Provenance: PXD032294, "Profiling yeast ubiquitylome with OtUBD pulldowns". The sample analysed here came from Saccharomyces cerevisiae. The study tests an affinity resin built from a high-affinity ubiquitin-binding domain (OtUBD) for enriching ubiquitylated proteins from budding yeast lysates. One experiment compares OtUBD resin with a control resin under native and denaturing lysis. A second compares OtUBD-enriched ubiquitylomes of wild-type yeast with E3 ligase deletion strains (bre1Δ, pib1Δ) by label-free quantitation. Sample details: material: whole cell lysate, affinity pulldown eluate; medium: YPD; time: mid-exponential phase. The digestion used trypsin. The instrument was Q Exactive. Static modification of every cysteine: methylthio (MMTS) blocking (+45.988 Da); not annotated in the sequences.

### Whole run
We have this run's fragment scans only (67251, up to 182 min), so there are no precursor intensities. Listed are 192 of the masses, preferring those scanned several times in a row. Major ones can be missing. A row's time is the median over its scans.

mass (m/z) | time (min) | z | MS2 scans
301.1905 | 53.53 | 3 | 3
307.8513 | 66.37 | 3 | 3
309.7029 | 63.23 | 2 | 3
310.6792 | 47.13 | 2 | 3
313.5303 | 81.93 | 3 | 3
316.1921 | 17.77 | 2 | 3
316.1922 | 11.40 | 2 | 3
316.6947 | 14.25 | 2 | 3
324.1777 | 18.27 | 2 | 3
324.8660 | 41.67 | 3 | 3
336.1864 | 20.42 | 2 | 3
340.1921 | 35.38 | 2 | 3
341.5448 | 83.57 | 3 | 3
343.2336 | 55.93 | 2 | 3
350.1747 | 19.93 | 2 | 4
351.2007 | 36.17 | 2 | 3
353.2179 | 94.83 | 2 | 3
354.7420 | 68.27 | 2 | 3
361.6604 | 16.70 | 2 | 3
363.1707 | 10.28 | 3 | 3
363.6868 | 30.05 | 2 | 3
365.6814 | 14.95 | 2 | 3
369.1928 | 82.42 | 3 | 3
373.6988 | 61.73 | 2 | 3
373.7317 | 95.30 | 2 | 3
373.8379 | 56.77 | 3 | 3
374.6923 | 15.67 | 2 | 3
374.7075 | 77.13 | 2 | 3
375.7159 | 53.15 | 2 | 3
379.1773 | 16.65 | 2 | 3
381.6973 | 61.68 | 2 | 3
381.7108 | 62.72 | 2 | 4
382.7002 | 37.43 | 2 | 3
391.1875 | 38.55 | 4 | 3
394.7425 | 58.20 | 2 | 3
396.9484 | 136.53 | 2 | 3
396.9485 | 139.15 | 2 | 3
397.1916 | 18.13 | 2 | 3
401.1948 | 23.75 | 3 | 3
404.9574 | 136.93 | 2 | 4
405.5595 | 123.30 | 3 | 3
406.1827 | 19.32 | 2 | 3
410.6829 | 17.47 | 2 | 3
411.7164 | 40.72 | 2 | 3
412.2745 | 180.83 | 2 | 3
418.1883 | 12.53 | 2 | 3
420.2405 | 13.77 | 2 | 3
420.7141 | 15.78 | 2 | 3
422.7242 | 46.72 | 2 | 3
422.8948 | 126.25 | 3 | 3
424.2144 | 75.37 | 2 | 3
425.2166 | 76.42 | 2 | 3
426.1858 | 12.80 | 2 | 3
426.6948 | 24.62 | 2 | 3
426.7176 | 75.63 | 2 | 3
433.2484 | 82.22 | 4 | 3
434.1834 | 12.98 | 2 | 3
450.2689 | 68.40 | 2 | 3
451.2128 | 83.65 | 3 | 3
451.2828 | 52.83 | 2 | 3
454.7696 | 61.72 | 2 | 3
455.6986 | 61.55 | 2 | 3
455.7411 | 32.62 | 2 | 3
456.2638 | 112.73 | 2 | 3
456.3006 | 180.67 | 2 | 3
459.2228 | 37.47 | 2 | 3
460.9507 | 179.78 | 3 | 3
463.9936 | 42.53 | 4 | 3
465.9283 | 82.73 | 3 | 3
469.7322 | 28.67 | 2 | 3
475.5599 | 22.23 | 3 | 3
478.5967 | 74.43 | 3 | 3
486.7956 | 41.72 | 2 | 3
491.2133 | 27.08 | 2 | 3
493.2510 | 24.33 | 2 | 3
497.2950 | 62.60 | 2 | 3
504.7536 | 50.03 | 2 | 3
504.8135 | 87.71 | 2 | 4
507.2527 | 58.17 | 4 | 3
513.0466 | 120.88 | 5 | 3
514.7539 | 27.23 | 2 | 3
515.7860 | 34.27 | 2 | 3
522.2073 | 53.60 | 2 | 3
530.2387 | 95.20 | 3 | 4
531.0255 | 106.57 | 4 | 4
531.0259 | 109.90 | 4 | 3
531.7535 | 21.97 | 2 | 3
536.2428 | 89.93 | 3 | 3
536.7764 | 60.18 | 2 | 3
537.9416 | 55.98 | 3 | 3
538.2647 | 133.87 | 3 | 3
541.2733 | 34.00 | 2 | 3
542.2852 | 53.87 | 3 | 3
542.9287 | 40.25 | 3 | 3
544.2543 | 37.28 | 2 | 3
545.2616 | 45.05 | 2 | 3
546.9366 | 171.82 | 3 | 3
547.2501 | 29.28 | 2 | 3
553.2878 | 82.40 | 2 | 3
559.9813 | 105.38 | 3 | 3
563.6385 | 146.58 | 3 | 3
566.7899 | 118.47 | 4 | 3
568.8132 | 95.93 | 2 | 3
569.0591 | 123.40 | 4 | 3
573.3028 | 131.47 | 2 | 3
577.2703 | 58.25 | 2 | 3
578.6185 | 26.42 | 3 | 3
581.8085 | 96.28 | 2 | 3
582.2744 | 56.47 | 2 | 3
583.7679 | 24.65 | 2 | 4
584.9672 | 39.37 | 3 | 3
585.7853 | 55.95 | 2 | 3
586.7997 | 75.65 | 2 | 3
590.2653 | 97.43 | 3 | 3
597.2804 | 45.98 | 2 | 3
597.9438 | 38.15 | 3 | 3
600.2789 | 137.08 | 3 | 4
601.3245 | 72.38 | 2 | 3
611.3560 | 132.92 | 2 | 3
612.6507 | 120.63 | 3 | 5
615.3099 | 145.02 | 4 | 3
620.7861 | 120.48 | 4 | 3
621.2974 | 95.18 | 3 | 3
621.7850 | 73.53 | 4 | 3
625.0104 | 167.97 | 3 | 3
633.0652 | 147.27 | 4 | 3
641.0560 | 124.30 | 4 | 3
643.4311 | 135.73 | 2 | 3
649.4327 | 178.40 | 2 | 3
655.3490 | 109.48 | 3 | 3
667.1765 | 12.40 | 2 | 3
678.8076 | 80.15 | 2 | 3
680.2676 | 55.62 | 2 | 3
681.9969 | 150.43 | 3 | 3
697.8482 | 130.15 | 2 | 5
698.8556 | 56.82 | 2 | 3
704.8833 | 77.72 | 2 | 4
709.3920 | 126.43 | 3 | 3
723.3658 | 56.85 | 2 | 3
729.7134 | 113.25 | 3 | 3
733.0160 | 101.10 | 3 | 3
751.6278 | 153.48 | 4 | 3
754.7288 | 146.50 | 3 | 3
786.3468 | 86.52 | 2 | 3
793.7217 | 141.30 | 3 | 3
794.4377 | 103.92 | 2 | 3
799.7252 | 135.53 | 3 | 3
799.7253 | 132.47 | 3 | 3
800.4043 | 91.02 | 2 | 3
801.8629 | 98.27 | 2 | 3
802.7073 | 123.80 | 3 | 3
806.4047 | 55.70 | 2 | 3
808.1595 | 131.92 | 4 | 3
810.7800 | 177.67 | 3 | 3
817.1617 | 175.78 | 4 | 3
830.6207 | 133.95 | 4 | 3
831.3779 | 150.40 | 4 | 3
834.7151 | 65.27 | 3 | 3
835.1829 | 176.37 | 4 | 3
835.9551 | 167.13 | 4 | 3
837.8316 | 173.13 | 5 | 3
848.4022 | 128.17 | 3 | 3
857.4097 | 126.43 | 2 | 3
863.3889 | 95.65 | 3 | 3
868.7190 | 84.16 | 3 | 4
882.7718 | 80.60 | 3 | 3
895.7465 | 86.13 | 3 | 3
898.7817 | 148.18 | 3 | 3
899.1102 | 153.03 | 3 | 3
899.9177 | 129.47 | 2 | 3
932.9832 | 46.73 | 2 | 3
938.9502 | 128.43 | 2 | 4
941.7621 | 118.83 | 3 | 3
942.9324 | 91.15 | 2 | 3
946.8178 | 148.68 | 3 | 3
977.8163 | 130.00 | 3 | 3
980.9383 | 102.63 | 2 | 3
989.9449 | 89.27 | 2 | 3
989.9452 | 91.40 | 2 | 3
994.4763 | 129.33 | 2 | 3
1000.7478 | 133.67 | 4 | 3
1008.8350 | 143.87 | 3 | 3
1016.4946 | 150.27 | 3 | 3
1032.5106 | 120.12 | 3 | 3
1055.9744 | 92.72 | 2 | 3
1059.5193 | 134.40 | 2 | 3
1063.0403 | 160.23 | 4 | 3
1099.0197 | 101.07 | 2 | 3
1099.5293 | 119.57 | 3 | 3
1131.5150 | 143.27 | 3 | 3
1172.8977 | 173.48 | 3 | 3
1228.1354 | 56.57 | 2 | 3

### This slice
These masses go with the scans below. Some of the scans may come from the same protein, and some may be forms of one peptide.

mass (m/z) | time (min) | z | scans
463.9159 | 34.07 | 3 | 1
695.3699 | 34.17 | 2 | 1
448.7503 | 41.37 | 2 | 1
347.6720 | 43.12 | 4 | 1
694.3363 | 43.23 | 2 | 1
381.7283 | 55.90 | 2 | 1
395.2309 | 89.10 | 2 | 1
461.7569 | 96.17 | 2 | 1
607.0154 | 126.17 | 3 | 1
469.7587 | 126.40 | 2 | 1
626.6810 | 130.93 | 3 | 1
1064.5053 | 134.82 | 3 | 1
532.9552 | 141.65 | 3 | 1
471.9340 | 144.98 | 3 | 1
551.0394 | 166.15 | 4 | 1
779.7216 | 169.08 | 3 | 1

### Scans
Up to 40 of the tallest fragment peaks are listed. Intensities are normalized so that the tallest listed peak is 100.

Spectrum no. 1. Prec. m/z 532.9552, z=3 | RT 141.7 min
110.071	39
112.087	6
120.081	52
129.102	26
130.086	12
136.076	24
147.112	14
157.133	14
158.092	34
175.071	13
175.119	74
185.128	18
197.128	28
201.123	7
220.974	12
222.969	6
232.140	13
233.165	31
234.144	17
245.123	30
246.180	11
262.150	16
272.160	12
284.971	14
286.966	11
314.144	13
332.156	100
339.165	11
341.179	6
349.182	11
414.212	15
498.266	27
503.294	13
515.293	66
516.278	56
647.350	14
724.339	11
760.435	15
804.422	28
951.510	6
Peak assignments: 110.071 = imm. H; 120.081 = imm. F; 129.102 = y1-H2O; 130.086 = y1-NH3; 136.076 = imm. Y; 147.112 = y1; 197.128 = a2; 234.144 = y2; 339.165 = b3; 414.212 = int(LYH); 647.350 = y5; 724.339 = b6; 760.435 = y6
Sequences that fit:
1. [-17.0265]-QLNFHTILYHISK, probability 99%
Source protein: Ribosomal lysine N-methyltransferase 2 (RKM2, Q03942)

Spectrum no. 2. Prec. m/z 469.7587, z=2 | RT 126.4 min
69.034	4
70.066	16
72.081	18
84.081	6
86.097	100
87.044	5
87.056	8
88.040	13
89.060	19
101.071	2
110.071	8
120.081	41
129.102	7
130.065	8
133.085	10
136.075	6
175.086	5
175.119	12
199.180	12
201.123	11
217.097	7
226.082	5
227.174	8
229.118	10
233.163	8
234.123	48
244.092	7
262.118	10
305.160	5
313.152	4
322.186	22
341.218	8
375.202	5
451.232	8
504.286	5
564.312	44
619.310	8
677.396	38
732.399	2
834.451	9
Peak assignments: 86.097 = imm. L/I; 87.056 = a1; 120.081 = imm. F; 175.119 = y1; 199.180 = int(IL-CO); 227.174 = int(IL); 234.123 = a2; 262.118 = b2; 305.160 = y2-NH3; 322.186 = y2; 375.202 = b3; 451.232 = y3; 564.312 = y4; 677.396 = y5
Sequences that fit:
1. NFILEFR, probability 99%
Source protein: Minichromosome maintenance protein 5 (MCM5, P29496)

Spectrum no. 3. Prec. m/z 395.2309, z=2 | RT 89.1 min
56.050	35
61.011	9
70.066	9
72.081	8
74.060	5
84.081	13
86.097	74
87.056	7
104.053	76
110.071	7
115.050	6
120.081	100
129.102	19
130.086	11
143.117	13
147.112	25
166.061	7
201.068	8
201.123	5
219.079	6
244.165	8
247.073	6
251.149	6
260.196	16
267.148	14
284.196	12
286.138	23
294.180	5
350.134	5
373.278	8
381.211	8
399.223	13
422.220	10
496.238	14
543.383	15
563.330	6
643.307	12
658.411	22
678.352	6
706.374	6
Peak assignments: 84.081 = imm. K-NH3; 86.097 = imm. L/I; 104.053 = imm. M; 129.102 = y1-H2O; 130.086 = y1-NH3; 147.112 = y1; 219.079 = a2; 247.073 = b2; 260.196 = y2; 284.196 = int(GLL); 286.138 = int(DGL); 373.278 = y3; 399.223 = int(DGLL); 543.383 = y5; 658.411 = y6
Sequences that fit:
1. MDGLLLK, probability 99%
Source protein: E3 ubiquitin-protein ligase TOM1 (TOM1, Q03280)

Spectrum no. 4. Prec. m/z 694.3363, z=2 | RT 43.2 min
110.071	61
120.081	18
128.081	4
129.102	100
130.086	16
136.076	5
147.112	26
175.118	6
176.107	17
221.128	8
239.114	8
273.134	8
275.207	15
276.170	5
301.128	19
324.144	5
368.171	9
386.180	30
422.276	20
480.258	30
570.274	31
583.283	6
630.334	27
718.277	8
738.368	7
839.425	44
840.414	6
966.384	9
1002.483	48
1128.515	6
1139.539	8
Peak assignments: 110.071 = imm. H; 120.081 = imm. F; 129.102 = y1-H2O; 130.086 = y1-NH3; 136.076 = imm. Y; 147.112 = y1; 221.128 = a2; 239.114 = int(TH); 273.134 = int(HY-CO); 275.207 = y2; 276.170 = int(FK); 301.128 = int(HY); 368.171 = b3-H2O; 386.180 = b3; 422.276 = y3; 570.274 = y9²⁺; 738.368 = y6; 839.425 = y7; 966.384 = b8; 1002.483 = y8; 1139.539 = y9
Sequences that fit:
1. FTHYTSNDFKK, probability 99%
Source protein: E3 ubiquitin-protein ligase TOM1 (TOM1, Q03280)

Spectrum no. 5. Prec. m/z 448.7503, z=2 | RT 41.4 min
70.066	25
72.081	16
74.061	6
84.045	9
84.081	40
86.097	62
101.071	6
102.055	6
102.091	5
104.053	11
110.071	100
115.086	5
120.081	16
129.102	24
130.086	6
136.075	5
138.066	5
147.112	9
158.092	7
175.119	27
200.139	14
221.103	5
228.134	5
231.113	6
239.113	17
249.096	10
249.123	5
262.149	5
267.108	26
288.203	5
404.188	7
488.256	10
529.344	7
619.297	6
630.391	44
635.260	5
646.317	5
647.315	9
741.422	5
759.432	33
Peak assignments: 74.061 = imm. T; 84.045 = imm. E-H2O; 86.097 = imm. L/I; 101.071 = imm. Q; 102.055 = imm. E; 110.071 = imm. H; 158.092 = y1-NH3; 175.119 = y1; 239.113 = a2; 249.096 = b2-H2O; 267.108 = b2; 288.203 = y2; 529.344 = y4; 630.391 = y5; 741.422 = y6-H2O; 759.432 = y6
Sequences that fit:
1. HETIQLR, probability 99%
Source protein: Minichromosome maintenance protein 5 (MCM5, P29496)

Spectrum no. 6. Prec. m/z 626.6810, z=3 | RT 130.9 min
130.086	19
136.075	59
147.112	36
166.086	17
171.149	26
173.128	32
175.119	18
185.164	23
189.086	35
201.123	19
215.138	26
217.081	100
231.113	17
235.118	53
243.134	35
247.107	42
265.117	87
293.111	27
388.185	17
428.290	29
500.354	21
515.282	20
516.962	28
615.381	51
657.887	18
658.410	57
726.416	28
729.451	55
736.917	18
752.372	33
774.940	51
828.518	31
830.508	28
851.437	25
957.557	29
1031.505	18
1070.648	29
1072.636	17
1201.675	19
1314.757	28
Peak assignments: 175.119 = y1; 189.086 = a2; 217.081 = b2; 500.354 = y4; 516.962 = y13³⁺; 615.381 = y5; 657.887 = y11²⁺; 726.416 = y12²⁺; 774.940 = y13²⁺; 830.508 = y7; 1072.636 = y9; 1201.675 = y10; 1314.757 = y11
Sequences that fit:
1. SELPHLEELSKDVLLR, probability 99%
Source protein: E3 ubiquitin-protein ligase TOM1 (TOM1, Q03280)

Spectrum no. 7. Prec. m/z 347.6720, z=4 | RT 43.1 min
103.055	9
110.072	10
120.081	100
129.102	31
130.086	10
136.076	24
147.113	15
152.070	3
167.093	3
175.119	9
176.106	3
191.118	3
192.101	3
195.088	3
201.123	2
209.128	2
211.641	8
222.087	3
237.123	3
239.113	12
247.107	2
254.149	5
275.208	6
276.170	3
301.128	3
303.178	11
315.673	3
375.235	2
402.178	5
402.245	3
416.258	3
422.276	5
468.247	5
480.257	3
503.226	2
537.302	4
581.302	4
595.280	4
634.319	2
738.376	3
Same neutral mass as scan 4, at another charge and at about the same time. The peaks in common include that scan's y1, y2, y3 and y6.
Peak assignments: 110.072 = imm. H; 120.081 = imm. F; 129.102 = y1-H2O; 130.086 = y1-NH3; 136.076 = imm. Y; 147.113 = y1; 211.641 = y3²⁺; 239.113 = int(TH); 275.208 = y2; 276.170 = int(FK); 301.128 = int(HY); 402.178 = int(THY); 422.276 = y3; 503.226 = int(THYT); 537.302 = y4; 634.319 = y5-NH3; 738.376 = y6
Sequences that fit:
1. FTHYTSNDFKK, probability 99%
Source protein: E3 ubiquitin-protein ligase TOM1 (TOM1, Q03280)

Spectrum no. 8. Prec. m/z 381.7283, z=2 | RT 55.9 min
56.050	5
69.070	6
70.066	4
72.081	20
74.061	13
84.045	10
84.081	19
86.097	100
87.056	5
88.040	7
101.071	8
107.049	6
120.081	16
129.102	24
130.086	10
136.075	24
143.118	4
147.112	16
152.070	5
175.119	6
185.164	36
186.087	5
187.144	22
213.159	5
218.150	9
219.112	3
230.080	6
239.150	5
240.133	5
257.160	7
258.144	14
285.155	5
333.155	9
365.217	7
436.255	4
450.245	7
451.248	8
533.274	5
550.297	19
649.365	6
Peak assignments: 72.081 = imm. V; 84.081 = imm. K-NH3; 86.097 = imm. L/I; 87.056 = imm. N; 120.081 = imm. F; 129.102 = y1-H2O; 130.086 = y1-NH3; 147.112 = y1; 185.164 = a2; 186.087 = int(NA); 213.159 = b2; 218.150 = y2; 219.112 = int(AF); 285.155 = int(VNA); 333.155 = int(NAF); 365.217 = y3; 436.255 = y4; 533.274 = y5-NH3; 550.297 = y5; 649.365 = y6
Sequences that fit:
1. LVNAFAK, probability 99%
Source protein: E3 ubiquitin-protein ligase TOM1 (TOM1, Q03280)

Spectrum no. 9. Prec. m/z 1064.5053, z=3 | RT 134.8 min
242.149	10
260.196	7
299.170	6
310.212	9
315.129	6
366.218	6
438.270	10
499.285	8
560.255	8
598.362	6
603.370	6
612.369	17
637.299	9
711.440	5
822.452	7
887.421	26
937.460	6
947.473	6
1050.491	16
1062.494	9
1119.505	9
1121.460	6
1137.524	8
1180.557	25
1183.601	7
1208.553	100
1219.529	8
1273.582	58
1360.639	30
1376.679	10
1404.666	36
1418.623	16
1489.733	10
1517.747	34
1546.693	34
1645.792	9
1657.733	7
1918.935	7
Peak assignments: 242.149 = int(LQ); 260.196 = y2; 299.170 = int(LQG); 310.212 = int(PVL); 315.129 = int(QGE); 438.270 = int(PVLQ); 560.255 = b9-H2O²⁺; 603.370 = y5; 637.299 = y11²⁺; 887.421 = b7; 947.473 = y8; 1050.491 = b8; 1062.494 = y9; 1119.505 = b9-H2O; 1137.524 = b9; 1180.557 = b21²⁺; 1208.553 = b10; 1273.582 = y11; 1360.639 = y12; 1376.679 = a12; 1404.666 = b12; 1517.747 = b13; 1546.693 = y14; 1645.792 = b14; 1657.733 = y15-NH3; 1918.935 = b17
Sequences that fit:
1. [+42.0106]-SFDRPEIYSAPVLQGESPNDDDNTEIIK, probability 99%
Source protein: Minichromosome maintenance protein 5 (MCM5, P29496)

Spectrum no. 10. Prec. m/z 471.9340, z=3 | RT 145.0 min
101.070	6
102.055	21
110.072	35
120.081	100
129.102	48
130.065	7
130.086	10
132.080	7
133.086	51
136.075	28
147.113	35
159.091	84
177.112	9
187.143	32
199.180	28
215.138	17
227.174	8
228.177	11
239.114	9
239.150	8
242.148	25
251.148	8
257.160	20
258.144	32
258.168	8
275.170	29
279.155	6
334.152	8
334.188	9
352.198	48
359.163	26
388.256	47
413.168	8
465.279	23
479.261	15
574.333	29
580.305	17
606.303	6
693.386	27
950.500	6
Peak assignments: 101.070 = imm. Q; 110.072 = imm. H; 120.081 = imm. F; 129.102 = y1-H2O; 130.086 = y1-NH3; 147.113 = y1; 159.091 = imm. W; 187.143 = a2; 199.180 = int(LL-CO); 215.138 = b2; 227.174 = int(LL); 239.114 = int(TH); 242.148 = int(IQ); 251.148 = int(HL); 257.160 = y2-H2O; 258.144 = y2-NH3; 275.170 = y2; 279.155 = y4-NH3²⁺; 334.152 = int(FW); 334.188 = b3-H2O; 352.198 = b3; 388.256 = y3; 465.279 = b4; 479.261 = int(HLLD); 574.333 = y4; 693.386 = b6
Sequences that fit:
1. LTHLLDFWIQK, probability 99%
Source protein: Anaphase-promoting complex subunit 2 (APC2, Q12440)

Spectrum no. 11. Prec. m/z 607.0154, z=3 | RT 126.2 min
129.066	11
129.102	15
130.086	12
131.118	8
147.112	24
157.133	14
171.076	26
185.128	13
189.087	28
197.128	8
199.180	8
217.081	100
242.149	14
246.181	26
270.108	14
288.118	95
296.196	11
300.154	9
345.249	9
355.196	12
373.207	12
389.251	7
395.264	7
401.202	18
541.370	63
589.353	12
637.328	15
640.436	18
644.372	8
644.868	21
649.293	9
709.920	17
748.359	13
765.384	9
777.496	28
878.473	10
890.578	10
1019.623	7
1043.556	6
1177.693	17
Peak assignments: none made
Sequences that fit: not identified

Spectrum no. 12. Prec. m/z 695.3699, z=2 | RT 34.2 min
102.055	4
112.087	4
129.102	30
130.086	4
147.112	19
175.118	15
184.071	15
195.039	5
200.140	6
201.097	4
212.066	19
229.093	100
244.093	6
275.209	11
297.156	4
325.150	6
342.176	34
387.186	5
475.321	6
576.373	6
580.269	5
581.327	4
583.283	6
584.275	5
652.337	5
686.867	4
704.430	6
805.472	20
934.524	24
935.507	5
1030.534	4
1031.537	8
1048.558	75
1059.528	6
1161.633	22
Peak assignments: 102.055 = imm. E; 129.102 = y1-H2O; 130.086 = y1-NH3; 147.112 = y1; 201.097 = a2; 212.066 = b2-NH3; 229.093 = b2; 244.093 = int(NE); 275.209 = y2; 325.150 = b3-NH3; 342.176 = b3; 475.321 = y4; 576.373 = y5; 581.327 = y10²⁺; 686.867 = prec-NH3²⁺; 704.430 = y6; 805.472 = y7; 934.524 = y8; 1030.534 = y9-H2O; 1031.537 = y9-NH3; 1048.558 = y9; 1161.633 = y10
Sequences that fit:
1. NNINETQTSIKK, probability 99%
Source protein: E3 ubiquitin-protein ligase TOM1 (TOM1, Q03280)

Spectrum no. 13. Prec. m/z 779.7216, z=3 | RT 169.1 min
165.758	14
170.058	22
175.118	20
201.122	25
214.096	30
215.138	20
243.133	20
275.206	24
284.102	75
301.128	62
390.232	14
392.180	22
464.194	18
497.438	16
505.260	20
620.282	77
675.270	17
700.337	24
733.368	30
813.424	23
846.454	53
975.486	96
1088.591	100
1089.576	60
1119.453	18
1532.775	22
Peak assignments: 201.122 = int(IS); 215.138 = int(EI-CO); 243.133 = int(EI); 275.206 = y2; 284.102 = b2-NH3; 301.128 = b2; 390.232 = y3; 392.180 = int(YLD); 464.194 = b3; 505.260 = y4; 620.282 = y5; 675.270 = b5-NH3; 733.368 = y6; 846.454 = y7; 975.486 = y8; 1088.591 = y9; 1119.453 = b9-NH3; 1532.775 = y13
Sequences that fit:
1. WNYLDISDEIIELIDDDKK, probability 99%
Source protein: Ribosomal lysine N-methyltransferase 2 (RKM2, Q03942)

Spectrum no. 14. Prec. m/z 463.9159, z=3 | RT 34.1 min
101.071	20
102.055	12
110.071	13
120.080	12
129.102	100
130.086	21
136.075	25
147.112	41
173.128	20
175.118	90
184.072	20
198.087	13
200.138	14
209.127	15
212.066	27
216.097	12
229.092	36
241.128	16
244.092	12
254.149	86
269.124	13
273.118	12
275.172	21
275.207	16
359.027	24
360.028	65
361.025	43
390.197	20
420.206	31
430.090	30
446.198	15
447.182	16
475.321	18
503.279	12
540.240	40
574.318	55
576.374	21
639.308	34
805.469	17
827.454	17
The same neutral mass as scan 12, at another charge and at about the same time. Recurring here: scan 12's b2, y1, y2, y4, y5 and y7.
Peak assignments: 101.071 = imm. Q; 102.055 = imm. E; 129.102 = y1-H2O; 130.086 = y1-NH3; 147.112 = y1; 212.066 = b2-NH3; 229.092 = b2; 275.207 = y2; 475.321 = y4; 576.374 = y5; 805.469 = y7
Sequences that fit:
1. NNINETQTSIKK, probability 99%
Source protein: E3 ubiquitin-protein ligase TOM1 (TOM1, Q03280)

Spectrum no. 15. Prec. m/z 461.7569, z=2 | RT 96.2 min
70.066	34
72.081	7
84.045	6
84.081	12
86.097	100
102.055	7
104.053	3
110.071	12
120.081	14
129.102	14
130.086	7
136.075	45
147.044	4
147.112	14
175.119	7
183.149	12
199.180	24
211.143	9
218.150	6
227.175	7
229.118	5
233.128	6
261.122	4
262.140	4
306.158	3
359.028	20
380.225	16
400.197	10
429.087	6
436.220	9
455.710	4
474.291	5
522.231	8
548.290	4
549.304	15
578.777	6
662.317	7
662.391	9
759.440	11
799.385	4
Peak assignments: 70.066 = imm. P; 84.081 = imm. K-NH3; 86.097 = imm. L/I; 104.053 = imm. M; 129.102 = y1-H2O; 130.086 = y1-NH3; 136.075 = imm. Y; 147.112 = y1; 183.149 = int(PL-CO); 199.180 = int(LL-CO); 211.143 = int(PL); 218.150 = y2; 227.175 = int(LL); 233.128 = a2; 261.122 = b2; 380.225 = y7²⁺; 436.220 = y4; 549.304 = y5; 662.391 = y6; 759.440 = y7
Sequences that fit:
1. YPLLSMAK, probability 99%
Source protein: E3 ubiquitin-protein ligase TOM1 (TOM1, Q03280)

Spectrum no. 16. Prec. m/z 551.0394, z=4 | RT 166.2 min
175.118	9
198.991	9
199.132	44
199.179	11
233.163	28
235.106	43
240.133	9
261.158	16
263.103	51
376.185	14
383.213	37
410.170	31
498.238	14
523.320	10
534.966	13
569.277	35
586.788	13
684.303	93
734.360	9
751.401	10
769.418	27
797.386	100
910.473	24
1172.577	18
Peak assignments: 175.118 = y1; 233.163 = int(LF-CO); 235.106 = int(FD-CO); 240.133 = b2-H2O; 261.158 = int(LF); 263.103 = int(FD); 376.185 = int(LFD); 383.213 = y3; 410.170 = int(FDF); 498.238 = y4; 523.320 = b5-H2O; 569.277 = y5; 586.788 = y10²⁺; 684.303 = y6; 751.401 = b7-H2O; 769.418 = b7; 797.386 = y7; 910.473 = y8; 1172.577 = y10
Sequences that fit:
1. EKGLINNLFDFLLDADHAR, probability 99%
Source protein: E3 ubiquitin-protein ligase TOM1 (TOM1, Q03280)

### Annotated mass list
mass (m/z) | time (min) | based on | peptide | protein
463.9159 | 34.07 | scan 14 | NNINETQTSIKK | TOM1
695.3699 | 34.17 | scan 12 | NNINETQTSIKK | TOM1
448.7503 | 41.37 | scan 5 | HETIQLR | MCM5
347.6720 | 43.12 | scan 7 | FTHYTSNDFKK | TOM1
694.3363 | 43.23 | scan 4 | FTHYTSNDFKK | TOM1
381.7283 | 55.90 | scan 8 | LVNAFAK | TOM1
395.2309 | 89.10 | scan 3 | MDGLLLK | TOM1
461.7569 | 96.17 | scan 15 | YPLLSMAK | TOM1
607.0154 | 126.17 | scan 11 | unknown | -
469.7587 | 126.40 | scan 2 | NFILEFR | MCM5
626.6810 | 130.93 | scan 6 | SELPHLEELSKDVLLR | TOM1
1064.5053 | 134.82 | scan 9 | [+42.0106]-SFDRPEIYSAPVLQGESPNDDDNTEIIK | MCM5
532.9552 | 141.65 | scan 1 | [-17.0265]-QLNFHTILYHISK | RKM2
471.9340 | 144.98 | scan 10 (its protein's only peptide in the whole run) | LTHLLDFWIQK | APC2 (rests on one peptide)
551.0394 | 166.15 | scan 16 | EKGLINNLFDFLLDADHAR | TOM1
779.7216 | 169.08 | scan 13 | WNYLDISDEIIELIDDDKK | RKM2

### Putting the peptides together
- Scans 1 and 13: 2 peptides of Ribosomal lysine N-methyltransferase 2 (RKM2, Q03942). These scans cover residues 57-69 and 345-363 of its 479 residues.
- Scans 2, 5 and 9: 3 peptides of Minichromosome maintenance protein 5 (MCM5, P29496). These scans cover residues 2-29, 33-39 and 758-764 of its 775 residues.
- Scans 3, 4, 6, 7, 8, 12, 14, 15 and 16: 7 peptides of E3 ubiquitin-protein ligase TOM1 (TOM1, Q03280). These scans cover residues 61-67, 211-221, 227-238, 625-643, 1302-1308 and 1402-1425 of its 3268 residues.